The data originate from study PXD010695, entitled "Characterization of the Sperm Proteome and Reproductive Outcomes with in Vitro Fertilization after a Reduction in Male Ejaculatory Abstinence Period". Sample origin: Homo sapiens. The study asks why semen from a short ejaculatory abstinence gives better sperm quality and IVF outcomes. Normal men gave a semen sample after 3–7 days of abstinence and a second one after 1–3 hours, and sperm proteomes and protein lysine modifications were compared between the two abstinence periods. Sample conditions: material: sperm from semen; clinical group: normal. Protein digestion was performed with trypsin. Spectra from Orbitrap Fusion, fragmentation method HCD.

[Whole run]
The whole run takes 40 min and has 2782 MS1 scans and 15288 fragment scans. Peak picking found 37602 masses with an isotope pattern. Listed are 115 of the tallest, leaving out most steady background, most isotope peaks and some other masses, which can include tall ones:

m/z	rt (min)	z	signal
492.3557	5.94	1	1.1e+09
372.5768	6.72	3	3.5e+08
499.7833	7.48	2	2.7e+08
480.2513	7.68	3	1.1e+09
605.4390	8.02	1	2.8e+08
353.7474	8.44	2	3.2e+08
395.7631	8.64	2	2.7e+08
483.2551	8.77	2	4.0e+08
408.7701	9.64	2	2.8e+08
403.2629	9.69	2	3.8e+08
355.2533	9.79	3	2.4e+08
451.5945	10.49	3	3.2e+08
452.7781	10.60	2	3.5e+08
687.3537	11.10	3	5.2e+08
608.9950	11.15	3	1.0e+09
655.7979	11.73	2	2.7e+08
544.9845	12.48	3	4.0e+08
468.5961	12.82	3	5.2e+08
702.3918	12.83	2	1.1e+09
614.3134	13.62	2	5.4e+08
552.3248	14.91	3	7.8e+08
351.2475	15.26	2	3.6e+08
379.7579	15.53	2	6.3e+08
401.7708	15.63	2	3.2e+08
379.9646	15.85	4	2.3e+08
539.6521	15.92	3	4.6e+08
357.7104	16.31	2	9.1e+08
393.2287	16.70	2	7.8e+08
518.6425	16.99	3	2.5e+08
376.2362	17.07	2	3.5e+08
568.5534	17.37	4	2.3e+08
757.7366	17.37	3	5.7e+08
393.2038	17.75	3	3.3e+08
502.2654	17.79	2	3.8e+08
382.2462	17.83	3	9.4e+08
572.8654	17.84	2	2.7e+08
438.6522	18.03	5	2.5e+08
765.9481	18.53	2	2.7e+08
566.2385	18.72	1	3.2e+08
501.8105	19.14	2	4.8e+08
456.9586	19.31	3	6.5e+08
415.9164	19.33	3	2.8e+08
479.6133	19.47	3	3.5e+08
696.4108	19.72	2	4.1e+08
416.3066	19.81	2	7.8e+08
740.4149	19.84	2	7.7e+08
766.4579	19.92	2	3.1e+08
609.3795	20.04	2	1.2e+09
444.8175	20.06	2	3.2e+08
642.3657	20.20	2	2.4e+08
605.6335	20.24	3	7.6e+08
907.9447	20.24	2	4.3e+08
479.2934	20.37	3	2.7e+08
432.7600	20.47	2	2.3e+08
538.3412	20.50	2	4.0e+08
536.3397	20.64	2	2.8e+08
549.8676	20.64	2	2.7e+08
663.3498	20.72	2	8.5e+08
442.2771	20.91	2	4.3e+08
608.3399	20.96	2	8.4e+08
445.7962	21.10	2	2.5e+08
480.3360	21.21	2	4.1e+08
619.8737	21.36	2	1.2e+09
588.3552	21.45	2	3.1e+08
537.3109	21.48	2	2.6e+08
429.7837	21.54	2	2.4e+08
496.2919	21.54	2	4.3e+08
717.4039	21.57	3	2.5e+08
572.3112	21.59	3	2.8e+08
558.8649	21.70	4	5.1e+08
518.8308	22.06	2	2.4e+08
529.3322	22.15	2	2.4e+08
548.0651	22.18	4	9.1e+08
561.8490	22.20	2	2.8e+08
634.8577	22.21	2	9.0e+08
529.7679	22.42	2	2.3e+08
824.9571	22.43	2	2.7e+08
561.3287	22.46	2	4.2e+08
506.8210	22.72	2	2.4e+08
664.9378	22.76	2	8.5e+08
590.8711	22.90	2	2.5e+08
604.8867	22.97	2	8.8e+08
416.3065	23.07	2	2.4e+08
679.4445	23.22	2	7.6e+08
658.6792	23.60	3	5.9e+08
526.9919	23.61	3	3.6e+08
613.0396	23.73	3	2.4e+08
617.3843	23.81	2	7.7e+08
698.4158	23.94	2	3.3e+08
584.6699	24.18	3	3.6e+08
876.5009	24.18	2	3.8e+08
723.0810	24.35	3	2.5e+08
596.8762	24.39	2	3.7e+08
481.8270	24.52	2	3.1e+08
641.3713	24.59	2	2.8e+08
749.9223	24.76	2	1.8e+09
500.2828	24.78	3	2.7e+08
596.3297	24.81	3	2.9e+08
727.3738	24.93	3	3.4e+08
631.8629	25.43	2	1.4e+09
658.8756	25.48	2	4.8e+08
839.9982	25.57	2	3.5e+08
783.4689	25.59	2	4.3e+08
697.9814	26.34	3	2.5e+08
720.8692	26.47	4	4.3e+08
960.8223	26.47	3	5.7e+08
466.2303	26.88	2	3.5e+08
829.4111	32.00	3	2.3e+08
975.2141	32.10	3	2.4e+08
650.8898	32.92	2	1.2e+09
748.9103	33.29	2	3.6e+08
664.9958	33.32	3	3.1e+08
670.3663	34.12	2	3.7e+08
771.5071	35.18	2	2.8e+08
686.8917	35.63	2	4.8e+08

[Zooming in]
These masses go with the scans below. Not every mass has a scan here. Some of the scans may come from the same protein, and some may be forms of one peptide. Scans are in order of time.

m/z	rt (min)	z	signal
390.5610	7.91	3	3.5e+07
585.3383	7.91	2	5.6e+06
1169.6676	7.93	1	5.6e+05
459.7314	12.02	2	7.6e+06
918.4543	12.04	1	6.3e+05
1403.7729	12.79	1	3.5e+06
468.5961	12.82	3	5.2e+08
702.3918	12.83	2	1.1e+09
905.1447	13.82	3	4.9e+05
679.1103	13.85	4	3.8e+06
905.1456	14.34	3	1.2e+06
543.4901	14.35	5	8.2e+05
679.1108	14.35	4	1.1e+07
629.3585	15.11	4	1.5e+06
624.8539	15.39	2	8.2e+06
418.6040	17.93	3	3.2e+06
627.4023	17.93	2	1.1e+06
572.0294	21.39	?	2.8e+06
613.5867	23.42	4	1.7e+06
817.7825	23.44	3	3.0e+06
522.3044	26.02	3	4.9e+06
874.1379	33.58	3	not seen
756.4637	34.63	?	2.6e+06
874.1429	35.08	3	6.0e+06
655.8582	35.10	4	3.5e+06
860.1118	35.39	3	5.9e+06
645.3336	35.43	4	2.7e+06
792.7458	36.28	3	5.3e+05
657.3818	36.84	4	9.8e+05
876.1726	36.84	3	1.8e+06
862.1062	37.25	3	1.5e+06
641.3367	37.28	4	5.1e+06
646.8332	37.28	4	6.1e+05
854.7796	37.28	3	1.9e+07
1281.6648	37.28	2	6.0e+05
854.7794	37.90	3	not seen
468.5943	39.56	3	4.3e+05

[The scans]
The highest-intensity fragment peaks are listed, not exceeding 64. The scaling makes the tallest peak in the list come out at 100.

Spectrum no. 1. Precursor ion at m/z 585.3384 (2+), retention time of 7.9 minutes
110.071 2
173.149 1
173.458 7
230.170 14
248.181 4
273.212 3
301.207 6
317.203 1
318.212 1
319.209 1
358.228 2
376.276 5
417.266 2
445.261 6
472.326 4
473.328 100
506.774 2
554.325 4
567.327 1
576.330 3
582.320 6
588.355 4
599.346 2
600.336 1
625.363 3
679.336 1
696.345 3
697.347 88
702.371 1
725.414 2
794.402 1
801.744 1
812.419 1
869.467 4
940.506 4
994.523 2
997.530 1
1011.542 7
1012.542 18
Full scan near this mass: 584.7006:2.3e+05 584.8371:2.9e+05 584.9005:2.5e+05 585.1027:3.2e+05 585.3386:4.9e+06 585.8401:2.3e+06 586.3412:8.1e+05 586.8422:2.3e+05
Possible peptides:
* [TMT6plex]-AGSHDPK[TMT6plex] | secure
Protein: A-kinase anchor protein 4 (AKAP4, Q5JQC9)
Annotated peaks: imm. H = 110.071; intact tag = 230.170; a1 = 273.212; b1 = 301.207; b2 = 358.228; y1 = 376.276; a3 = 417.266; b3 = 445.261; y2 = 473.328; a4 = 554.325; precursor-H2O++ = 576.330; b4 = 582.320; y3 = 588.355; b5-H2O = 679.336; b5 = 697.347; y4 = 725.414; b6 = 794.402; y6 = 869.467

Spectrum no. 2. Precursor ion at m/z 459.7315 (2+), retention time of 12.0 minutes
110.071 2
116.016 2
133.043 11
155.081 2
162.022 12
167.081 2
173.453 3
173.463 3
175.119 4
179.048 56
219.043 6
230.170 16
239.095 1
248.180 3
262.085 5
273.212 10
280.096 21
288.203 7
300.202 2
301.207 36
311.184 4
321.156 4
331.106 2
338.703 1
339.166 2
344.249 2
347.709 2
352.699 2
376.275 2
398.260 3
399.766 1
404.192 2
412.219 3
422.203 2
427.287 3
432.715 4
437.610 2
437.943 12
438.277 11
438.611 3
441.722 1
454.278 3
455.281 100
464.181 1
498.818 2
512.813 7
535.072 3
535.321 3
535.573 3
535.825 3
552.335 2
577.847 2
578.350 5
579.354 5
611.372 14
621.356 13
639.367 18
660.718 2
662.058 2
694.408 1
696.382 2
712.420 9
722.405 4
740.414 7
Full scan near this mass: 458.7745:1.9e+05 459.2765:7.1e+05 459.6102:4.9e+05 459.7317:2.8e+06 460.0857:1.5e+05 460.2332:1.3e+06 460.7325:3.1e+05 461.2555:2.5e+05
Possible peptides:
* [TMT6plex]-APGPSTC[Carbamidomethyl] | secure
Protein: A-kinase anchor protein 4 (AKAP4, Q5JQC9)
Annotated peaks: imm. C(cam) = 133.043; internal PG = 155.081; y1 = 179.048; intact tag = 230.170; y2-H2O = 262.085; a1 = 273.212; y2 = 280.096; b1 = 301.207; internal PGPS = 339.166; b2 = 398.260; a3 = 427.287; b3 = 455.281; y4 = 464.181; b4 = 552.335; a5 = 611.372; b5-H2O = 621.356; b5 = 639.367; a6 = 712.420; b6-H2O = 722.405; b6 = 740.414

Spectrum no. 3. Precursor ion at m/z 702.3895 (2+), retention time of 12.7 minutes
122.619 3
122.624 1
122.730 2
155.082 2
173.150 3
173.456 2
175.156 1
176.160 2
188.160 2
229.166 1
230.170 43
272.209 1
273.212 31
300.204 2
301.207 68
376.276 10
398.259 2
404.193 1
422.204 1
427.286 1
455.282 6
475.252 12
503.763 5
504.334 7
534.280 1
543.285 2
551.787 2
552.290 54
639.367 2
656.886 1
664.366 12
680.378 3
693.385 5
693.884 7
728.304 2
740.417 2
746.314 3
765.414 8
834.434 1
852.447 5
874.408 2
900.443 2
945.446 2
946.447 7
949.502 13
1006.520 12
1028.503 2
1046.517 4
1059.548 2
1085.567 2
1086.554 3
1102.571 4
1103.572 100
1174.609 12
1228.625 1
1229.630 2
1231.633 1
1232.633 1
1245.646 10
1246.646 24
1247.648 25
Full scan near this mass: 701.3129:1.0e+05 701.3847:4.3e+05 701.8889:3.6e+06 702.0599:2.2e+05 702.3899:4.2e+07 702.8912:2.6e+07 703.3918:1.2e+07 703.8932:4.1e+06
Compared with scan 2, the neutral mass is about 485.32 Da heavier. Recurring here: that scan's b1, b2, b3, b5 and b6. Moved by the same mass: that scan's y1 to 664.366 (y3 here), y2 to 765.414 (y4 here), y4 to 949.502 (y6 here).
Possible peptides:
* [TMT6plex]-APGPSTC[Carbamidomethyl]QK[TMT6plex] | secure
Protein: A-kinase anchor protein 4 (AKAP4, Q5JQC9)
Annotated peaks: internal PG = 155.082; intact tag = 230.170; a1 = 273.212; b1 = 301.207; y1 = 376.276; b2 = 398.259; a3 = 427.286; b3 = 455.282; y6++ = 475.252; y7++ = 503.763; y2 = 504.334; y8-H2O++ = 543.285; y8++ = 552.290; b5 = 639.367; y3 = 664.366; precursor-H2O++ = 693.385; precursor-H2O++ isotope = 693.884; b6 = 740.417; y4 = 765.414; y5-H2O = 834.434; y5 = 852.447; b7 = 900.443; y6 = 949.502; y7 = 1006.520; b8 = 1028.503; y8-H2O = 1085.567; y8-NH3 = 1086.554; y8 = 1103.572

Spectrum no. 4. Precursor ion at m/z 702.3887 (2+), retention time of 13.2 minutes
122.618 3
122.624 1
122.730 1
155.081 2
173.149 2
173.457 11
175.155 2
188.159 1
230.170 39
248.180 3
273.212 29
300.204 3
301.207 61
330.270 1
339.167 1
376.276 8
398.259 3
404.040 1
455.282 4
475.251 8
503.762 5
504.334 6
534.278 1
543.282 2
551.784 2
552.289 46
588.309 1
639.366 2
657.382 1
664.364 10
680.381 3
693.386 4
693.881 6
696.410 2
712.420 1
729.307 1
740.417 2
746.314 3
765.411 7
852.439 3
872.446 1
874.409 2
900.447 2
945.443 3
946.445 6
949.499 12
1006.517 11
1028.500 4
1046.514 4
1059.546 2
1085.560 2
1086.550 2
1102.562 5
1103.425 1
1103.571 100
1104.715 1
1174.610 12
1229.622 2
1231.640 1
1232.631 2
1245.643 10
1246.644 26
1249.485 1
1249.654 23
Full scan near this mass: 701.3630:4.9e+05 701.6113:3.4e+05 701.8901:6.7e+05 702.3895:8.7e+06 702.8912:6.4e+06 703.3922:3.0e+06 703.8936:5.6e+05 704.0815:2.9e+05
Same precursor as scan 3. Recurring here: that scan's y4, y5, y6, y6++, y7, y7++, y8 and y8++.
Possible peptides:
* [TMT6plex]-APGPSTC[Carbamidomethyl]QK[TMT6plex] | secure
Protein: A-kinase anchor protein 4 (AKAP4, Q5JQC9)
Annotated peaks: internal PG = 155.081; intact tag = 230.170; a1 = 273.212; b1 = 301.207; internal PGPS = 339.167; y1 = 376.276; b2 = 398.259; b3 = 455.282; y6++ = 475.251; y7++ = 503.762; y2 = 504.334; y8-H2O++ = 543.282; y8++ = 552.289; b5 = 639.366; y3 = 664.364; precursor-H2O++ = 693.386; precursor-NH3++ = 693.881; a6 = 712.420; b6 = 740.417; y4 = 765.411; y5 = 852.439; a7 = 872.446; b7 = 900.447; y6 = 949.499; y7 = 1006.517; b8 = 1028.500; y8-H2O = 1085.560; y8-NH3 = 1086.550; y8 = 1103.571

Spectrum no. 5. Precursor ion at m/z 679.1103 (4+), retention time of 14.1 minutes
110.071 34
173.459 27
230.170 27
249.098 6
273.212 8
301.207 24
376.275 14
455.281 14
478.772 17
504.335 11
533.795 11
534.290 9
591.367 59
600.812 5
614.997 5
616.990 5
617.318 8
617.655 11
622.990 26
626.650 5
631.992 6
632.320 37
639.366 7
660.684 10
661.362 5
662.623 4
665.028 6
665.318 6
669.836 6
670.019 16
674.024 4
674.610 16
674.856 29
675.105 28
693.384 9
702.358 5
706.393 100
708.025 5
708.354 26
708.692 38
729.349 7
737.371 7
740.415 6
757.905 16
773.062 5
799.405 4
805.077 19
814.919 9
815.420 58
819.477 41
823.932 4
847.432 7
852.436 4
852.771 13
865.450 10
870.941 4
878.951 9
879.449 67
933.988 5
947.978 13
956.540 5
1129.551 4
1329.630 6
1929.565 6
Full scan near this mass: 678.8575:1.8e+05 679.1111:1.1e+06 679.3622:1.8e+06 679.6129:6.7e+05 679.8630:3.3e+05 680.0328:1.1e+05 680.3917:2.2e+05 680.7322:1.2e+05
Compared with scan 3, this peptide measures about 1309.65 Da heavier. Shared peaks include that scan's b1, b3, b5, b6, y1 and y2.
Possible peptides:
* [TMT6plex]-APGPSTC[Carbamidomethyl]QK[TMT6plex]EN[Deamidated]QHLDSQK[TMT6plex] | probable
* [TMT6plex]-APGPSTC[Carbamidomethyl]QK[TMT6plex]ENQ[Deamidated]HLDSQK[TMT6plex] | outside chance
Protein: A-kinase anchor protein 4 (AKAP4, Q5JQC9)
Annotated peaks under the best match: imm. H = 110.071; intact tag = 230.170; a1 = 273.212; b1 = 301.207; y1 = 376.275; b3 = 455.281; y6++ = 478.772; y2 = 504.335; y7-H2O++ = 533.795; y7-NH3++ = 534.290; y3 = 591.367; b13+++ = 632.320; b5 = 639.366; b14+++ = 670.019; precursor-H2O++++ = 674.610; precursor-NH3++++ = 674.856; precursor-NH3++++ isotope = 675.105; b9++ = 693.384; y4 = 706.393; b15+++ = 708.354; b15+++ isotope = 708.692; b16+++ = 737.371; b6 = 740.415; b10++ = 757.905; y17+++ = 805.077; b11++ = 815.420; y5 = 819.477; b12-NH3++ = 870.941; b12++ = 879.449; b13++ = 947.978; y6 = 956.540

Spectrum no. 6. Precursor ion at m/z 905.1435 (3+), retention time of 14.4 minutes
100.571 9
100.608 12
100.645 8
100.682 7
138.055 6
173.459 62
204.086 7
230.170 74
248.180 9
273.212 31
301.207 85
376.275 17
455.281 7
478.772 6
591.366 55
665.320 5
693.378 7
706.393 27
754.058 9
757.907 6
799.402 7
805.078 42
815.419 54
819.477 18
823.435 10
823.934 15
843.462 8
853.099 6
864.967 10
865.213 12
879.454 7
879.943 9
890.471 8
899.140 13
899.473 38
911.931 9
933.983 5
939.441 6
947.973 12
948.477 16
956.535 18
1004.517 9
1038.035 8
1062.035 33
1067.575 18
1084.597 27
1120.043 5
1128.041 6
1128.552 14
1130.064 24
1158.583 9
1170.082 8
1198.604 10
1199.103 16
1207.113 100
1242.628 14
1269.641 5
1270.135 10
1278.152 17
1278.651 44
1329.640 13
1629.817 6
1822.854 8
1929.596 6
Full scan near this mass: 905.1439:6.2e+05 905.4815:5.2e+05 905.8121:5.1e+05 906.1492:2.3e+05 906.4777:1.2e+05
Same neutral mass as scan 5, in a different charge state and at about the same time. Shared peaks include scan 5's b13++, y1, y3, y4, y5, y6, y6++ and y17+++.
Possible peptides:
* [TMT6plex]-APGPSTC[Carbamidomethyl]QK[TMT6plex]EN[Deamidated]QHLDSQK[TMT6plex] | secure
Protein: A-kinase anchor protein 4 (AKAP4, Q5JQC9)
Annotated peaks: intact tag = 230.170; a1 = 273.212; b1 = 301.207; y1 = 376.275; b3 = 455.281; y6++ = 478.772; y3 = 591.366; b9++ = 693.378; y4 = 706.393; b10++ = 757.907; y17+++ = 805.078; b11++ = 815.419; y5 = 819.477; y10++ = 843.462; b12++ = 879.454; precursor-H2O+++ = 899.140; precursor-NH3+++ = 899.473; b13++ = 947.973; b13++ isotope = 948.477; y6 = 956.535; b14++ = 1004.517; y13++ = 1038.035; b15++ = 1062.035; y7-NH3 = 1067.575; y7 = 1084.597; y15++ = 1130.064; y16++ = 1158.583; y17-NH3++ = 1198.604; y17-NH3++ isotope = 1199.103; y17++ = 1207.113; b11 = 1629.817

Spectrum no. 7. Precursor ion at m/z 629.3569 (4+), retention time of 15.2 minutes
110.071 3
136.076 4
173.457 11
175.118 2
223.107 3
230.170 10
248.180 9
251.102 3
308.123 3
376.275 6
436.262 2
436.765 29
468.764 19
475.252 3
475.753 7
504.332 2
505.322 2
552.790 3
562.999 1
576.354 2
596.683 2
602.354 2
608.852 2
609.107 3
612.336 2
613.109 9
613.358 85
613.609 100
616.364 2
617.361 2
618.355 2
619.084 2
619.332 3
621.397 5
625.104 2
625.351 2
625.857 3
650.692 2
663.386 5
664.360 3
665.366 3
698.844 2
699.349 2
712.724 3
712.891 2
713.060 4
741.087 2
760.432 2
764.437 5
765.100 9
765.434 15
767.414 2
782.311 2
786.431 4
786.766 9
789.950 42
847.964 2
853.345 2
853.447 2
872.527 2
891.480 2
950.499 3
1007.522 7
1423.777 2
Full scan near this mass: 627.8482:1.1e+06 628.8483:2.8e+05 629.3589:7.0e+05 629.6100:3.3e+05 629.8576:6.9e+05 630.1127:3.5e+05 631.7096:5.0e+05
Possible peptides:
* [TMT6plex]-M[Oxidation]K[TMT6plex]SDPC[Carbamidomethyl]K[TMT6plex]SLTSAEK[TMT6plex] | probable
Protein: A-kinase anchor protein 4 (AKAP4, Q5JQC9)
Annotated peaks: intact tag = 230.170; y1 = 376.275; b4++ = 468.764; y2 = 505.322; y3 = 576.354; precursor-CH4SO++++ = 613.358; precursor-CH4SO++++ isotope = 613.609; precursor-NH3++++ = 625.104; precursor-NH3++++ isotope = 625.351; y4 = 663.386; y5 = 764.437; b7-NH3++ = 767.414; y10++ = 789.950; b4-CH4SO = 872.527

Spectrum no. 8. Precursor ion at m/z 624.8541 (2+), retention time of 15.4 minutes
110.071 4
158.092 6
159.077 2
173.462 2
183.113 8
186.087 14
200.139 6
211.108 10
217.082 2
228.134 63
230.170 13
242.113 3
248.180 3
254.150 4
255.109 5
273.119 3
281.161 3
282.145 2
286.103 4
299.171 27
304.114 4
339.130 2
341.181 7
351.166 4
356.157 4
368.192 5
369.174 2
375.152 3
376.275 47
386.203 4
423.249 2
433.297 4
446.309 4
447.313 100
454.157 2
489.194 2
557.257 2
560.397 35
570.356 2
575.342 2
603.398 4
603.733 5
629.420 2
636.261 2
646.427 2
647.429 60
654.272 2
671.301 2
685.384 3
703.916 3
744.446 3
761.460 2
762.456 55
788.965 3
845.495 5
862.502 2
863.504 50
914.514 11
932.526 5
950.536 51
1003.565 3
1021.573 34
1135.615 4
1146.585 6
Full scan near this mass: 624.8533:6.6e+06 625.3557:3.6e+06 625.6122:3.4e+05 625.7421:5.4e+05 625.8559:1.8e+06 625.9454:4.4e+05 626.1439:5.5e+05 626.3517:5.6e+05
Possible peptides:
* INASTDSLAK[TMT6plex] | secure
Protein: A-kinase anchor protein 4 (AKAP4, Q5JQC9)
Annotated peaks: internal NA-CO = 158.092; internal AS = 159.077; internal NA = 186.087; a2 = 200.139; b2-NH3 = 211.108; internal TD = 217.082; b2 = 228.134; intact tag = 230.170; internal NAS-H2O = 255.109; internal NAS = 273.119; b3-H2O = 281.161; b3-NH3 = 282.145; internal STD-H2O = 286.103; b3 = 299.171; internal STD = 304.114; b4-H2O = 368.192; b4-NH3 = 369.174; internal ASTD = 375.152; y1 = 376.275; b4 = 386.203; y6-H2O++ = 423.249; y2 = 447.313; y3 = 560.397; y4-H2O = 629.420; y4 = 647.429; b7-H2O = 671.301; y5-H2O = 744.446; y5 = 762.456; y6-H2O = 845.495; y6 = 863.504; y7-H2O = 932.526; y7 = 950.536; y8-H2O = 1003.565; y8 = 1021.573; y9 = 1135.615

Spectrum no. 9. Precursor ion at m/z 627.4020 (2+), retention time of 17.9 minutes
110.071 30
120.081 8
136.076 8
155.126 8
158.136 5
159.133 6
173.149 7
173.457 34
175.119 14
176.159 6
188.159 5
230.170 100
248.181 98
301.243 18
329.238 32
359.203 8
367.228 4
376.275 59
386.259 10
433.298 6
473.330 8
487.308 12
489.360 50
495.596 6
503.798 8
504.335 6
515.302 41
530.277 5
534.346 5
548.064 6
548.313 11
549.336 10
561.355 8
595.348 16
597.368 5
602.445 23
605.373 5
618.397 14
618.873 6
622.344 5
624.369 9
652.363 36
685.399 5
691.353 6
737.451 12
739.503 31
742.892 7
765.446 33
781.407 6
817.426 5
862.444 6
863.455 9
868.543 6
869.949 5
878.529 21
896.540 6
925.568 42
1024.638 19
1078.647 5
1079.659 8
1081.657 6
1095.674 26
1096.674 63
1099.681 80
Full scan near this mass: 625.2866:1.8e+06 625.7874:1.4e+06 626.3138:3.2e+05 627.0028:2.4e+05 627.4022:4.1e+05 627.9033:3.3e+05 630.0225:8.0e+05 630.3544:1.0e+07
Possible peptides:
* [TMT6plex]-VGEHILK[TMT6plex] | secure
Protein: A-kinase anchor protein 4 (AKAP4, Q5JQC9)
Annotated peaks: imm. H = 110.071; intact tag = 230.170; a1 = 301.243; b1 = 329.238; y1 = 376.275; b2 = 386.259; a3 = 487.308; y2 = 489.360; b3 = 515.302; y3 = 602.445; precursor-H2O++ = 618.397; a4 = 624.369; b4 = 652.363; a5 = 737.451; y4 = 739.503; b5 = 765.446; y5 = 868.543; b6 = 878.529; y6 = 925.568

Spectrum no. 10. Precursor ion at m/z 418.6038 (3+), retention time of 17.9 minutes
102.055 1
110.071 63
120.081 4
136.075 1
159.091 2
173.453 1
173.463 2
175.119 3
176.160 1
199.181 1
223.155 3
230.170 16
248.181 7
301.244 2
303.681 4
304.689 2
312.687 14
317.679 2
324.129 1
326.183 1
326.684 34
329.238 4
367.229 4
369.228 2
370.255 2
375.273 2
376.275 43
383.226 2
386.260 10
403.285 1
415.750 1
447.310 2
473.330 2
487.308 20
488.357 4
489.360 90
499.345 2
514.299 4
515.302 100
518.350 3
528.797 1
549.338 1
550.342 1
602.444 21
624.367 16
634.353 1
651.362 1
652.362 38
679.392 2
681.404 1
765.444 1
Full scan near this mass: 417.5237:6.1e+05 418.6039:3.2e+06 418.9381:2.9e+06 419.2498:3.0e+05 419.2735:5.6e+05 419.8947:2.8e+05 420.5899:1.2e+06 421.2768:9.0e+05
Same neutral mass as scan 9, in a different charge state and at about the same time. Recurring here: that scan's b1, b2, b3, b4, b5, y1, y2 and y3.
Possible peptides:
* [TMT6plex]-VGEHILK[TMT6plex] | secure
Protein: A-kinase anchor protein 4 (AKAP4, Q5JQC9)
Annotated peaks: imm. E = 102.055; imm. H = 110.071; intact tag = 230.170; a1 = 301.244; b4-H2O++ = 317.679; internal GEH = 324.129; b4++ = 326.684; b1 = 329.238; y4++ = 370.255; y1 = 376.275; b5++ = 383.226; b2 = 386.260; a3 = 487.308; y2 = 489.360; b3 = 515.302; y3 = 602.444; a4 = 624.367; b4-H2O = 634.353; b4 = 652.362; b5 = 765.444

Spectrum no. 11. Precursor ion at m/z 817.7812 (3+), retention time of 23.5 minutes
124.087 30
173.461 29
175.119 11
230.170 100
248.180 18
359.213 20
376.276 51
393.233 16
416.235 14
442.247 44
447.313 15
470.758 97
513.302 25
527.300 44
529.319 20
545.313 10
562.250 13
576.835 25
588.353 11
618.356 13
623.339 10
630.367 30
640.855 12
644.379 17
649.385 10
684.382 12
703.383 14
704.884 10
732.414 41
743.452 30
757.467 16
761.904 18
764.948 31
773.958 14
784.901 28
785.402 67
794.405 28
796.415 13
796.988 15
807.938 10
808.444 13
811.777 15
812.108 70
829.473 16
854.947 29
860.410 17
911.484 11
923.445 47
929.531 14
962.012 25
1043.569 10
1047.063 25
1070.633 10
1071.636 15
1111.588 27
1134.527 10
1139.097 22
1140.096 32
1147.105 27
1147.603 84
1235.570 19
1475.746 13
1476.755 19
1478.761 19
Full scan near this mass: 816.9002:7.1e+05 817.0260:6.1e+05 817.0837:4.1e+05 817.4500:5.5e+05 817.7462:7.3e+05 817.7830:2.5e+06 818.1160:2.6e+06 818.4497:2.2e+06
Possible peptides:
* [TMT6plex]-EGLTIWNQK[TMT6plex]Q[Deamidated]GNSC[Carbamidomethyl]K[TMT6plex] | probable
Protein: A-kinase anchor protein 4 (AKAP4, Q5JQC9)
Annotated peaks: intact tag = 230.170; b1 = 359.213; y1 = 376.276; b2 = 416.235; b3 = 529.319; y3 = 623.339; b4 = 630.367; y7++ = 640.855; y8++ = 704.884; b5 = 743.452; y9++ = 761.904; b9++ = 764.948; y5 = 794.405; precursor-H2O+++ = 811.777; precursor-NH3+++ = 812.108; b10++ = 829.473; y10++ = 854.947; y11++ = 911.484; y6 = 923.445; b6 = 929.531; y12++ = 962.012; b7 = 1043.569; y14++ = 1047.063

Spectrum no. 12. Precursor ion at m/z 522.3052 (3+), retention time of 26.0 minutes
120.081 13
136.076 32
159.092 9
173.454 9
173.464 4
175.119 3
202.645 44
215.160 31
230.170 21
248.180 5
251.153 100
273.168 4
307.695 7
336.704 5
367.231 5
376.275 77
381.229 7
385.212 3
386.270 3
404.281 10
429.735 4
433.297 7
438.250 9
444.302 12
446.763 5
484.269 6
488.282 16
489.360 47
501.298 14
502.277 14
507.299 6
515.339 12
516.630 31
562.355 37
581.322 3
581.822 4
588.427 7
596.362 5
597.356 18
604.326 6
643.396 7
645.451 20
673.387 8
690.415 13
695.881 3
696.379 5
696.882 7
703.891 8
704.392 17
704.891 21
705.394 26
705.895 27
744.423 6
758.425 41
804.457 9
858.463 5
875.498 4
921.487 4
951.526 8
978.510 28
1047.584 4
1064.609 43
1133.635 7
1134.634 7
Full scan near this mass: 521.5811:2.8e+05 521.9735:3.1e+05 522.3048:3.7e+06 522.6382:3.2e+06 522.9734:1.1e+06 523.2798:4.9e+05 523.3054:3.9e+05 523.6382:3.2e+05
Possible peptides:
* [TMT6plex]-RN[Deamidated]LFNQWK[TMT6plex] | secure
Protein: A-kinase anchor protein 4 (AKAP4, Q5JQC9)
Annotated peaks: imm. F = 120.081; imm. W = 159.092; intact tag = 230.170; b2++ = 251.153; y2-NH3++ = 273.168; b3++ = 307.695; y1 = 376.275; b4++ = 381.229; b1 = 386.270; b5-NH3++ = 429.735; b5++ = 438.250; b2-NH3 = 484.269; b2 = 501.298; b6++ = 502.277; precursor-NH3+++ = 516.630; y2 = 562.355; b3-NH3 = 597.356; y3-NH3 = 673.387; y3 = 690.415; b4-NH3 = 744.423; y4 = 804.457; b5-NH3 = 858.463; b5 = 875.498; y5 = 951.526; y6-NH3 = 1047.584; y6 = 1064.609

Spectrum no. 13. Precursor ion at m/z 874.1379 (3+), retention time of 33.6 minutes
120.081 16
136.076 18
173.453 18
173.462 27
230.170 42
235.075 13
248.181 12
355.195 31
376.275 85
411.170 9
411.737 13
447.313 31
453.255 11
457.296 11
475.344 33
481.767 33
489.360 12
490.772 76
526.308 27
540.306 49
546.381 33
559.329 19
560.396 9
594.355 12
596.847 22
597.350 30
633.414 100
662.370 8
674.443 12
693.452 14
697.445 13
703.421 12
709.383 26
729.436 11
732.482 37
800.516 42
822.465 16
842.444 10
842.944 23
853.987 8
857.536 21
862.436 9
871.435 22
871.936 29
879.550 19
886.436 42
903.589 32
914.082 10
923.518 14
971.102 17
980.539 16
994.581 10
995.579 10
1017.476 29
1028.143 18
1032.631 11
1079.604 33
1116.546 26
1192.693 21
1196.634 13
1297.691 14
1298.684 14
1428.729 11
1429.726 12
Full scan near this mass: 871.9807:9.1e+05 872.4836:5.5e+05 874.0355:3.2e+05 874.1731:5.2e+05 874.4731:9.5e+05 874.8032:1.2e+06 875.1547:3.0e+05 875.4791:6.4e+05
Possible peptides:
* [TMT6plex]-NLHN[Deamidated]ITGVLMTDSDFVSAVK[TMT6plex] | secure
Protein: A-kinase anchor protein 4 (AKAP4, Q5JQC9)
Annotated peaks: imm. F = 120.081; intact tag = 230.170; b4++ = 355.195; y1 = 376.275; b5++ = 411.737; b6-H2O++ = 453.255; b2 = 457.296; y2 = 475.344; b7-H2O++ = 481.767; b7++ = 490.772; b8++ = 540.306; y3 = 546.381; b3 = 594.355; b9++ = 596.847; b9++ isotope = 597.350; y4 = 633.414; b10++ = 662.370; b4 = 709.383; y5 = 732.482; b5 = 822.465; b14-H2O++ = 862.436; b14++ = 871.435; b14++ isotope = 871.936; y6 = 879.550; b6 = 923.518; b7 = 980.539; y7 = 994.581; y7 isotope = 995.579; b8 = 1079.604; b9 = 1192.693; y9 = 1196.634; y10 = 1297.691; y10 isotope = 1298.684; y11 = 1428.729; y11 isotope = 1429.726

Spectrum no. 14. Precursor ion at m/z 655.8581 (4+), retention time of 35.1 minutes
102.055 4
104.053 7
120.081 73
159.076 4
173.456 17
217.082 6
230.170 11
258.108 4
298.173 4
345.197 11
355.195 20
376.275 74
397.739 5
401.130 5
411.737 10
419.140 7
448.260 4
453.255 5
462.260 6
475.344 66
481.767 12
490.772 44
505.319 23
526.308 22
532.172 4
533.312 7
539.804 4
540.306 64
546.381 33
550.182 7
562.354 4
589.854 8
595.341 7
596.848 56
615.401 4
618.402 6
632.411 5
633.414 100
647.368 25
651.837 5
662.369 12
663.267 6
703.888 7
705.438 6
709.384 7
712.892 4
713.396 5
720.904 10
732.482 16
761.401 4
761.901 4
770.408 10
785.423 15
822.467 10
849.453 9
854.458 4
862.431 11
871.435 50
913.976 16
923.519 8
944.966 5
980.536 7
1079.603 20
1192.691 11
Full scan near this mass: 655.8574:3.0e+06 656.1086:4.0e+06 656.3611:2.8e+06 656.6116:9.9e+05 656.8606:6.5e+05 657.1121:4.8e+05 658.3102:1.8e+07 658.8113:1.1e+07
Same neutral mass as scan 13, at another charge. A modification may sit on another residue here, which would move the fragments between the two sites. Shared peaks include that scan's b9++, b10++, b14++, y1, y2, y3, y4 and y5.
Possible peptides:
* [TMT6plex]-N[Deamidated]LHNITGVLMTDSDFVSAVK[TMT6plex] | secure
Protein: A-kinase anchor protein 4 (AKAP4, Q5JQC9)
Annotated peaks: imm. M = 104.053; imm. F = 120.081; internal TG = 159.076; internal TD = 217.082; intact tag = 230.170; b3++ = 298.173; b1 = 345.197; b4++ = 355.195; y1 = 376.275; b5++ = 411.737; internal TDSD = 419.140; b6-H2O++ = 453.255; b6++ = 462.260; y2 = 475.344; b7-H2O++ = 481.767; b7++ = 490.772; b8++ = 540.306; y3 = 546.381; b3 = 595.341; b9++ = 596.848; y4-H2O = 615.401; y4 = 633.414; b10++ = 662.369; b11-H2O++ = 703.888; b4 = 709.384; b11++ = 712.892; b11++ isotope = 713.396; y5 = 732.482; b12-H2O++ = 761.401; b12-H2O++ isotope = 761.901; b12++ = 770.408; b5 = 822.467; y14++ = 849.453; b14-H2O++ = 862.431; b14++ = 871.435; b6 = 923.519; b15++ = 944.966; b7 = 980.536; b8 = 1079.603; b9 = 1192.691

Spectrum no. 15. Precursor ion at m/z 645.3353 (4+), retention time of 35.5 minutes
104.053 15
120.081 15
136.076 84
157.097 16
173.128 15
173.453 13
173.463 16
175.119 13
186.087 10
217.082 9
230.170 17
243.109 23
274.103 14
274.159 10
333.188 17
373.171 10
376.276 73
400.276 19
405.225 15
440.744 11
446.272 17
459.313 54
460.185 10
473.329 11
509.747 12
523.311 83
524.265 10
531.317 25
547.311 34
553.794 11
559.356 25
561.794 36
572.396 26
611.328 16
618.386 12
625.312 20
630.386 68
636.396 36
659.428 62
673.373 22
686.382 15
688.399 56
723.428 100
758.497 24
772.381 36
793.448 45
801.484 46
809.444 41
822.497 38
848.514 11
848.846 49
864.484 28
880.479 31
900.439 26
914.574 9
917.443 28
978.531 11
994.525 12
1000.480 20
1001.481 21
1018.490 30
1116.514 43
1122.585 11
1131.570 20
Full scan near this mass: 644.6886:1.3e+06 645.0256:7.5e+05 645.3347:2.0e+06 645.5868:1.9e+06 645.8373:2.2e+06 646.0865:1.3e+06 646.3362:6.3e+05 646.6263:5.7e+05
Possible peptides:
* [TMT6plex]-GLM[Oxidation]VYANQVASDMMVSLM[Oxidation]K[TMT6plex] | secure
Protein: A-kinase anchor protein 4 (AKAP4, Q5JQC9)
Annotated peaks: imm. M = 104.053; imm. Y = 136.076; intact tag = 230.170; internal ASD = 274.103; internal VASD = 373.171; y1 = 376.276; b2 = 400.276; y2-CH4SO = 459.313; y2 = 523.311; b3 = 547.311; y3-CH4SO = 572.396; y3-H2O = 618.386; y3 = 636.396; y4-CH4SO = 659.428; y4 = 723.428; y5-CH4SO = 758.497; b5 = 809.444; y5 = 822.497; b6 = 880.479; b7 = 994.525; b8 = 1122.585
Likely interfering peptide: [TMT6plex]-GLGTDEDTLIEILASR, charge 3, m/z 644.69; its peaks: y1 = 175.119; y3 = 333.188; y4 = 446.272; y5 = 559.356; b5 = 673.373; y6 = 688.399; y7 = 801.484; y8 = 914.574; b7 = 917.443; b8 = 1018.490; b9 = 1131.570

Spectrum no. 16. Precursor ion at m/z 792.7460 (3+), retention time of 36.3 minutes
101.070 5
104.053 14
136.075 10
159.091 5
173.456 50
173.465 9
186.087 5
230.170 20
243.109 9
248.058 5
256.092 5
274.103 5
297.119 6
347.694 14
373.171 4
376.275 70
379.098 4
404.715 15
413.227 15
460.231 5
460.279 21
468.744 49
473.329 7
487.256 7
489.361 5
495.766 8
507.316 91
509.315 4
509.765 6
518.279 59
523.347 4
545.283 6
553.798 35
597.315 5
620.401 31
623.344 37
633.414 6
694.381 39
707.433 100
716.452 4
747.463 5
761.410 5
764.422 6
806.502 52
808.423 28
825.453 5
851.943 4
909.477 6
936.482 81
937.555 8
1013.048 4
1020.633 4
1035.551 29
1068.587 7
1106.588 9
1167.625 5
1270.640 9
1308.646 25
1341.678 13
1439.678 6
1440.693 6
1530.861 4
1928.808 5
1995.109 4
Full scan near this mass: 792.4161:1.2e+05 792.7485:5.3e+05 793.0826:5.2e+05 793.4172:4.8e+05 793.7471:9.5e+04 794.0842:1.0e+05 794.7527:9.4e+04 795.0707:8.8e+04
Possible peptides:
* [TMT6plex]-MVYANQVASDMMVSLMK[TMT6plex] | secure
Protein: A-kinase anchor protein 4 (AKAP4, Q5JQC9)
Annotated peaks: imm. Q = 101.070; imm. M = 104.053; imm. Y = 136.075; internal AN = 186.087; intact tag = 230.170; internal NQ = 243.109; internal ASD-H2O = 256.092; internal ASD = 274.103; internal VASD = 373.171; y1 = 376.275; b2 = 460.279; y2 = 507.316; y3 = 620.401; b3 = 623.344; b4 = 694.381; y4 = 707.433; y5 = 806.502; b5 = 808.423; b6 = 936.482; b7 = 1035.551; y7 = 1068.587; b8 = 1106.588; y9 = 1270.640; b10 = 1308.646; y10 = 1341.678; b11 = 1439.678; b11 isotope = 1440.693

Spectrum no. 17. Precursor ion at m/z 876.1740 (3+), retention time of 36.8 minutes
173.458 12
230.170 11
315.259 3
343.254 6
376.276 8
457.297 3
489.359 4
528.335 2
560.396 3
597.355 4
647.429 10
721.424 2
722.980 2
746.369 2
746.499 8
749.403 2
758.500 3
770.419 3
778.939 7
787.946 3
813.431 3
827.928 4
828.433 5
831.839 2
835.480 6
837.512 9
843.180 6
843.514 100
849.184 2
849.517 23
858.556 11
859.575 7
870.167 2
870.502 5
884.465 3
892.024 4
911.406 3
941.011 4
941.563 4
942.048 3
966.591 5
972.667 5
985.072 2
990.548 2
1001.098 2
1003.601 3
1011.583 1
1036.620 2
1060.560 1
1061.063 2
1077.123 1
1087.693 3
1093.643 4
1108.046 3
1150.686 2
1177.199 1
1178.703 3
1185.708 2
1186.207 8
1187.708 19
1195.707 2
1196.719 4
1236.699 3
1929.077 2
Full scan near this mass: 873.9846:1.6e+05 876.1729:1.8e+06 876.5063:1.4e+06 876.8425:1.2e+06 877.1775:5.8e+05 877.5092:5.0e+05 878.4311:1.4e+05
Possible peptides:
* [TMT6plex]-INAS[Phospho]TDSLAK[TMT6plex]DLIVSALK[TMT6plex] | secure
Protein: A-kinase anchor protein 4 (AKAP4, Q5JQC9)
Annotated peaks: intact tag = 230.170; a1 = 315.259; b1 = 343.254; y1 = 376.276; b2 = 457.297; y2 = 489.359; b3 = 528.335; y3 = 560.396; b4-H3PO4 = 597.355; y4 = 647.429; b10-H3PO4++ = 721.424; y9++ = 722.980; y5 = 746.499; y10++ = 758.500; b10++ = 770.419; b11-H3PO4++ = 778.939; b6-H3PO4 = 813.431; b11++ = 827.928; b11++ isotope = 828.433; b12-H3PO4++ = 835.480; precursor-H3PO4+++ = 843.514; y12++ = 858.556; y6 = 859.575; precursor-H2O+++ = 870.167; precursor-NH3+++ = 870.502; b12++ = 884.465; b13-H3PO4++ = 892.024; b6 = 911.406; b13++ = 941.011; b14-H3PO4++ = 941.563; y14++ = 966.591; y7 = 972.667; b15-H3PO4++ = 985.072; b14++ = 990.548; y15-H3PO4++ = 1001.098; y16-H3PO4++ = 1036.620; b16-NH3++ = 1061.063; y8 = 1087.693; y17-H3PO4++ = 1093.643

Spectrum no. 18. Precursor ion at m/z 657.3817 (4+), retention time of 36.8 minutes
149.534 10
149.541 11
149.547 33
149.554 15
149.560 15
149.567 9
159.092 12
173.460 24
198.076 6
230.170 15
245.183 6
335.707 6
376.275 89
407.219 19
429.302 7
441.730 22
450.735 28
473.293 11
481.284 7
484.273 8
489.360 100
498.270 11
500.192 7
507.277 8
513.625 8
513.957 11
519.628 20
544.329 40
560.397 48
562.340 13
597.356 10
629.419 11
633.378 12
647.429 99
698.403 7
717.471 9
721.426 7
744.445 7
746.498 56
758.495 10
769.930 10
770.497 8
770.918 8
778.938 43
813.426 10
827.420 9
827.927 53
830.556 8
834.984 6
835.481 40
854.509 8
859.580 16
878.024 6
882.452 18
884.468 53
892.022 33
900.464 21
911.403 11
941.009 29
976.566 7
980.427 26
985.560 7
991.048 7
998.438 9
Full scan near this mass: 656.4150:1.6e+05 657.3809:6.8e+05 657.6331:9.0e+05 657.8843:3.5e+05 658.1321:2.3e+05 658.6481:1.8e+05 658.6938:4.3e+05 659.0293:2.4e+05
Same neutral mass as scan 17, in a different charge state and at about the same time. Recurring here: that scan's b13++, y1, y2, y3, y4, y5, y6 and y10++.
Possible peptides:
* [TMT6plex]-INAS[Phospho]TDSLAK[TMT6plex]DLIVSALK[TMT6plex] | favoured
* [TMT6plex]-INAST[Phospho]DSLAK[TMT6plex]DLIVSALK[TMT6plex] | outside chance
Protein: A-kinase anchor protein 4 (AKAP4, Q5JQC9)
Annotated peaks under the best match: intact tag = 230.170; y2++ = 245.183; y1 = 376.275; a2 = 429.302; internal K[TMT6plex]D = 473.293; y2 = 489.360; internal AK[TMT6plex]D = 544.329; y3 = 560.397; b4-H3PO4 = 597.356; y4-H2O = 629.419; y4 = 647.429; b5-H3PO4 = 698.403; b10-H3PO4++ = 721.426; y5 = 746.498; y10++ = 758.495; b11-H3PO4++ = 778.938; b6-H3PO4 = 813.426; b11++ = 827.927; b12-H3PO4++ = 835.481; y6 = 859.580; b12++ = 884.468; b13-H3PO4++ = 892.022; b7-H3PO4 = 900.464; b6 = 911.403; b13++ = 941.009; b7-H2O = 980.427; b7 = 998.438

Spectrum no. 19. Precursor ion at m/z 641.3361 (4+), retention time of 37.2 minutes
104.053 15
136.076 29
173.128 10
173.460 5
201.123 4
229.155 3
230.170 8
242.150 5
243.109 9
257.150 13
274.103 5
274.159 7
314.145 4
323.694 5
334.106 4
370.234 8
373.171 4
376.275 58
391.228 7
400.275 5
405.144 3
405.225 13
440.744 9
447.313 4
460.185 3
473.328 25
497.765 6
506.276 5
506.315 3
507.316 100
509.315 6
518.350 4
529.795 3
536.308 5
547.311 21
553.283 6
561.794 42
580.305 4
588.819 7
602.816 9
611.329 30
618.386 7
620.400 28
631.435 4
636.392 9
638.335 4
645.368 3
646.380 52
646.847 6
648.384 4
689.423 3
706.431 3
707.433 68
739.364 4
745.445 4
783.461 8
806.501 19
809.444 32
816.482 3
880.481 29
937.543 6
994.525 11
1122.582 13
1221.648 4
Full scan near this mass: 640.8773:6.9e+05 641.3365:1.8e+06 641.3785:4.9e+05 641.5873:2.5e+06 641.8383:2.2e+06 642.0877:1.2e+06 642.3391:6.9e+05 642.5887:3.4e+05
Relative to scan 15, the neutral mass is about 16.00 Da lighter. Shared peaks include scan 15's b2, b3, b5, b6, b7, b8 and y1. Shifted by that mass: scan 15's y2 to 507.316, y3 to 620.400, y4 to 707.433, y5 to 806.501.
Possible peptides:
* [TMT6plex]-GLM[Oxidation]VYANQVASDMMVSLMK[TMT6plex] | secure
Protein: A-kinase anchor protein 4 (AKAP4, Q5JQC9)
Annotated peaks: imm. M = 104.053; imm. Y = 136.076; internal SL-CO = 173.128; internal SL = 201.123; intact tag = 230.170; internal NQ = 243.109; internal ASD = 274.103; internal ANQ = 314.145; internal SDM = 334.106; internal VASD = 373.171; y1 = 376.275; b2 = 400.275; internal ASDM = 405.144; y2 = 507.316; b3 = 547.311; a4 = 618.386; y3 = 620.400; b4 = 646.380; y4-H2O = 689.423; y4 = 707.433; b5-CH4SO = 745.445; y5 = 806.501; b5 = 809.444; b6-CH4SO = 816.482; b6 = 880.481; y6 = 937.543; b7 = 994.525; b8 = 1122.582; b9 = 1221.648

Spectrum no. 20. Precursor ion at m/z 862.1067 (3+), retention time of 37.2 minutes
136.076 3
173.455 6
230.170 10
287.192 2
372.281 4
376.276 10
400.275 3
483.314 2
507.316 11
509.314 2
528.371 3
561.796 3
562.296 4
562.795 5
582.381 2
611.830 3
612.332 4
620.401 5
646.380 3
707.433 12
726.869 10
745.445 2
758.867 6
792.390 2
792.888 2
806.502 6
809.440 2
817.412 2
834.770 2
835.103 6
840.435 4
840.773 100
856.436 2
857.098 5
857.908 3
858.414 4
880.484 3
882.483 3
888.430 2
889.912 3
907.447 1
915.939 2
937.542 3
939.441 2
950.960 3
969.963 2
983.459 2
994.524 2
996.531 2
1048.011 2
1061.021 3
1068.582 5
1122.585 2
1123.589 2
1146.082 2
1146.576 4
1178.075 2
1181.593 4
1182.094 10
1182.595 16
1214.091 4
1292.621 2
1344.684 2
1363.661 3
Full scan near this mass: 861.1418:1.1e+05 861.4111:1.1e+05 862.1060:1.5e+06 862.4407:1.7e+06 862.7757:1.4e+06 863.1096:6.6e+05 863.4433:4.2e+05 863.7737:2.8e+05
Compared with scan 15, this peptide measures about 5.99 Da heavier. Recurring here: scan 15's b2, b5, b6, b7, b8 and y1.
Possible peptides:
* [TMT6plex]-GLM[Oxidation]VYANQVASDMMVSLMK[TMT6plex], carrying a sodium ion in place of a proton (+21.982 Da) at an undetermined site | probable
Protein: A-kinase anchor protein 4 (AKAP4, Q5JQC9)
Annotated peaks: imm. Y = 136.076; intact tag = 230.170; b1 = 287.192; a2 = 372.281; y1 = 376.276; b2 = 400.275; b3-CH4SO = 483.314; y2 = 507.316; b4-CH4SO = 582.381; y3 = 620.401; b4 = 646.380; y4 = 707.433; b5-CH4SO = 745.445; y5 = 806.502; b5 = 809.440; precursor-CH4SO+++ = 840.773; precursor-NH3+++ = 856.436; b6 = 880.484; y14++ = 888.430; y6 = 937.542; y15++ = 969.963; b7 = 994.524; y7 = 1068.582; b8 = 1122.585; b8 isotope = 1123.589; y9 = 1292.621; y10 = 1363.661

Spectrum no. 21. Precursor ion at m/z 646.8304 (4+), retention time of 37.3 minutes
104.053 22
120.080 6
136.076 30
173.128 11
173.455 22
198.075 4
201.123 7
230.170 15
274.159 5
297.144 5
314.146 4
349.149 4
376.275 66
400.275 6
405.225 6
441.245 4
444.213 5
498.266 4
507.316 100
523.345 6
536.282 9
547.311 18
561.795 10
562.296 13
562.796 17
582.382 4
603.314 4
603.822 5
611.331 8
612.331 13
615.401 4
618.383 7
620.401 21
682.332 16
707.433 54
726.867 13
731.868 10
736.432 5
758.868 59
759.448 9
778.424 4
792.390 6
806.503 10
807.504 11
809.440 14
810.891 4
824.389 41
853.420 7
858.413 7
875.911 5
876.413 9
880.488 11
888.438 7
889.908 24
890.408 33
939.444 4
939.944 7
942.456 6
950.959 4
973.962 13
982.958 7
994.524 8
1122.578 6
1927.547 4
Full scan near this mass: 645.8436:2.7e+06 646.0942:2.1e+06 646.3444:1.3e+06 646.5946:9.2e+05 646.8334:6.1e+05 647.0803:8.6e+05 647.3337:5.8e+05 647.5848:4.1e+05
The same neutral mass as scan 20, at another charge and at about the same time. The peaks in common include that scan's b7, b8, y1, y2, y3, y4, y5 and y14++.
Possible peptides:
* [TMT6plex]-GLM[Oxidation]VYANQVASDMMVSLMK[TMT6plex] with a sodium ion in place of a proton (+21.982 Da); the site is not settled | probable
Protein: A-kinase anchor protein 4 (AKAP4, Q5JQC9)
Annotated peaks: imm. M = 104.053; imm. Y = 136.076; internal SL-CO = 173.128; internal SL = 201.123; intact tag = 230.170; internal ANQ = 314.146; internal YAN = 349.149; y1 = 376.275; b2 = 400.275; y2 = 507.316; b3 = 547.311; b4-CH4SO = 582.382; y3 = 620.401; y10++ = 682.332; y4 = 707.433; y11++ = 731.868; y5 = 806.503; b5 = 809.440; b6 = 880.488; y14++ = 888.438; b7 = 994.524; b8 = 1122.578

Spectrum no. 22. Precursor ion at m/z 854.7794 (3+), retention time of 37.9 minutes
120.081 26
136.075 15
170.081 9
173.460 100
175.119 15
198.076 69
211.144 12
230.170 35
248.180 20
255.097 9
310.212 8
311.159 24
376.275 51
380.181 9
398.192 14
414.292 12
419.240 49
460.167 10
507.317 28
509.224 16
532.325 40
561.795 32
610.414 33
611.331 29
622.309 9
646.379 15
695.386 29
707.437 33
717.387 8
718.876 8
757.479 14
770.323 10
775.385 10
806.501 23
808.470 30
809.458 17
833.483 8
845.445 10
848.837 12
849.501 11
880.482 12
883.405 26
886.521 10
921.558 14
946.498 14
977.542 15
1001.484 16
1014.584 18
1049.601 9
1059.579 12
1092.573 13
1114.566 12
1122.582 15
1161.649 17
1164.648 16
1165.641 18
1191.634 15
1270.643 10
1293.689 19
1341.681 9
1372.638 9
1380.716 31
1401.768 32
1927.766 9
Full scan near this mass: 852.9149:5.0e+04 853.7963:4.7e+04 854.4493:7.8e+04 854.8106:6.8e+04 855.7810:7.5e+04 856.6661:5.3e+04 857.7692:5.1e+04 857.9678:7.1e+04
The same neutral mass as scan 19, in a different charge state. The peaks in common include that scan's b4, b6, b8, y1, y2, y4 and y5.
Possible peptides:
* [TMT6plex]-GLM[Oxidation]VYANQVASDMMVSLMK[TMT6plex] | secure
Protein: A-kinase anchor protein 4 (AKAP4, Q5JQC9)
Annotated peaks: imm. Y = 136.075; intact tag = 230.170; y1 = 376.275; y2 = 507.317; b4 = 646.379; y4 = 707.437; y5 = 806.501; b6 = 880.482; b8 = 1122.582; y9 = 1270.643; y10 = 1341.681

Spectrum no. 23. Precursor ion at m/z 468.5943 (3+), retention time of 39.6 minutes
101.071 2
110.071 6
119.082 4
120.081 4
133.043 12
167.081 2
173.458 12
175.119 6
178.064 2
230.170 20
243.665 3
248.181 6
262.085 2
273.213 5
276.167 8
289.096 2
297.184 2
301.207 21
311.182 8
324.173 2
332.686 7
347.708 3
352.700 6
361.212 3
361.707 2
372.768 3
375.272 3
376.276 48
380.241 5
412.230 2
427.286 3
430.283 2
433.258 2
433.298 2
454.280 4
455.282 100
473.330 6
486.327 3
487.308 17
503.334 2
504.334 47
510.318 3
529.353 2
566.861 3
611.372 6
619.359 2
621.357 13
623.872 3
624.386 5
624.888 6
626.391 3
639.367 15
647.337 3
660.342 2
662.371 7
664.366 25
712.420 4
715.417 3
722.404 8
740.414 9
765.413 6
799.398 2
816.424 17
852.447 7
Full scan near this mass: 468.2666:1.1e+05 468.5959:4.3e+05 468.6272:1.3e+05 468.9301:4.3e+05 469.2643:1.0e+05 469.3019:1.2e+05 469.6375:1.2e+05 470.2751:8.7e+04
The same neutral mass as scan 4, in a different charge state, but 26 min later. The peaks in common include scan 4's b3, b5, b6, y1, y2, y3, y4 and y5.
Possible peptides:
* [TMT6plex]-APGPSTC[Carbamidomethyl]QK[TMT6plex] | secure
Protein: A-kinase anchor protein 4 (AKAP4, Q5JQC9)
Annotated peaks: imm. Q = 101.071; imm. C(cam) = 133.043; intact tag = 230.170; internal TC[Carbamidomethyl] = 262.085; a1 = 273.213; internal C[Carbamidomethyl]Q = 289.096; b1 = 301.207; y3-NH3++ = 324.173; y3++ = 332.686; y1 = 376.276; a3 = 427.286; b3 = 455.282; y2-H2O = 486.327; y2-NH3 = 487.308; y2 = 504.334; a5 = 611.372; b5-H2O = 621.357; b5 = 639.367; y3-NH3 = 647.337; y3 = 664.366; a6 = 712.420; b6-H2O = 722.404; b6 = 740.414; y4 = 765.413; y5 = 852.447

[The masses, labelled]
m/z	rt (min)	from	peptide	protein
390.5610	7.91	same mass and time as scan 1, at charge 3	[TMT6plex]-AGSHDPK[TMT6plex]	AKAP4
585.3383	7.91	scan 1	[TMT6plex]-AGSHDPK[TMT6plex]	AKAP4
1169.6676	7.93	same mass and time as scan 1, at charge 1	[TMT6plex]-AGSHDPK[TMT6plex]	AKAP4
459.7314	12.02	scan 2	[TMT6plex]-APGPSTC[Carbamidomethyl]	AKAP4
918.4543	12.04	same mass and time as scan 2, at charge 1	[TMT6plex]-APGPSTC[Carbamidomethyl]	AKAP4
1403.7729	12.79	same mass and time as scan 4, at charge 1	[TMT6plex]-APGPSTC[Carbamidomethyl]QK[TMT6plex]	AKAP4
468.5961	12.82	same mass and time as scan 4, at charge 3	[TMT6plex]-APGPSTC[Carbamidomethyl]QK[TMT6plex]	AKAP4
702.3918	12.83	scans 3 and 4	[TMT6plex]-APGPSTC[Carbamidomethyl]QK[TMT6plex]	AKAP4
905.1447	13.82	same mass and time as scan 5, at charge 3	[TMT6plex]-APGPSTC[Carbamidomethyl]QK[TMT6plex]EN[Deamidated]QHLDSQK[TMT6plex] (site uncertain)	AKAP4
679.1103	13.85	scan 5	[TMT6plex]-APGPSTC[Carbamidomethyl]QK[TMT6plex]EN[Deamidated]QHLDSQK[TMT6plex] (site uncertain)	AKAP4
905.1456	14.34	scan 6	[TMT6plex]-APGPSTC[Carbamidomethyl]QK[TMT6plex]EN[Deamidated]QHLDSQK[TMT6plex]	AKAP4
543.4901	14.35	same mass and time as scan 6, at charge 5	[TMT6plex]-APGPSTC[Carbamidomethyl]QK[TMT6plex]EN[Deamidated]QHLDSQK[TMT6plex]	AKAP4
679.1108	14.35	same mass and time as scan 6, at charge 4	[TMT6plex]-APGPSTC[Carbamidomethyl]QK[TMT6plex]EN[Deamidated]QHLDSQK[TMT6plex]	AKAP4
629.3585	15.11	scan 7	[TMT6plex]-M[Oxidation]K[TMT6plex]SDPC[Carbamidomethyl]K[TMT6plex]SLTSAEK[TMT6plex]	AKAP4
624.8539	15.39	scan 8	INASTDSLAK[TMT6plex]	AKAP4
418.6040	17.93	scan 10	[TMT6plex]-VGEHILK[TMT6plex]	AKAP4
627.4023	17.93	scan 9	[TMT6plex]-VGEHILK[TMT6plex]	AKAP4
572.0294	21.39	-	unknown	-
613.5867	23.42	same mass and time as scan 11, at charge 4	[TMT6plex]-EGLTIWNQK[TMT6plex]Q[Deamidated]GNSC[Carbamidomethyl]K[TMT6plex]	AKAP4
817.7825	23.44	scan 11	[TMT6plex]-EGLTIWNQK[TMT6plex]Q[Deamidated]GNSC[Carbamidomethyl]K[TMT6plex]	AKAP4
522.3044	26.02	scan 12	[TMT6plex]-RN[Deamidated]LFNQWK[TMT6plex]	AKAP4
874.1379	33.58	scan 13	[TMT6plex]-NLHN[Deamidated]ITGVLMTDSDFVSAVK[TMT6plex]	AKAP4
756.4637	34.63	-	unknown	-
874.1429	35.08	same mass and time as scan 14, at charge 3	[TMT6plex]-N[Deamidated]LHNITGVLMTDSDFVSAVK[TMT6plex]	AKAP4
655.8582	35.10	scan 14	[TMT6plex]-N[Deamidated]LHNITGVLMTDSDFVSAVK[TMT6plex]	AKAP4
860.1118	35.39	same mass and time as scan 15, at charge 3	[TMT6plex]-GLM[Oxidation]VYANQVASDMMVSLM[Oxidation]K[TMT6plex]	AKAP4
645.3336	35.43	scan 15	[TMT6plex]-GLM[Oxidation]VYANQVASDMMVSLM[Oxidation]K[TMT6plex]	AKAP4
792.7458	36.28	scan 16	[TMT6plex]-MVYANQVASDMMVSLMK[TMT6plex]	AKAP4
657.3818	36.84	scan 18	[TMT6plex]-INAS[Phospho]TDSLAK[TMT6plex]DLIVSALK[TMT6plex] (site uncertain)	AKAP4
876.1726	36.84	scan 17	[TMT6plex]-INAS[Phospho]TDSLAK[TMT6plex]DLIVSALK[TMT6plex]	AKAP4
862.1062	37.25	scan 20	[TMT6plex]-GLM[Oxidation]VYANQVASDMMVSLMK[TMT6plex] + a sodium ion in place of a proton (+21.982 Da) (site open)	AKAP4
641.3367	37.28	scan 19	[TMT6plex]-GLM[Oxidation]VYANQVASDMMVSLMK[TMT6plex]	AKAP4
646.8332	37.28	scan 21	[TMT6plex]-GLM[Oxidation]VYANQVASDMMVSLMK[TMT6plex] + a sodium ion in place of a proton (+21.982 Da) (site open)	AKAP4
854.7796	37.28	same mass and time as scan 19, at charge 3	[TMT6plex]-GLM[Oxidation]VYANQVASDMMVSLMK[TMT6plex]	AKAP4
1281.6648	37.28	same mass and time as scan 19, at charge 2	[TMT6plex]-GLM[Oxidation]VYANQVASDMMVSLMK[TMT6plex]	AKAP4
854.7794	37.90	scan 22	[TMT6plex]-GLM[Oxidation]VYANQVASDMMVSLMK[TMT6plex]	AKAP4
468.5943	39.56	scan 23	[TMT6plex]-APGPSTC[Carbamidomethyl]QK[TMT6plex]	AKAP4

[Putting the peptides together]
- Scans 1, 2, 3, 4, 5, 6, 7, 8, 9, 10, 11, 12, 13, 14, 15, 16, 17, 18, 19, 20, 21, 22 and 23: 13 peptides of A-kinase anchor protein 4 (AKAP4, Q5JQC9). These scans cover residues 332-350, 389-416, 453-459, 482-517, 533-550 and 606-623 of its 854 residues.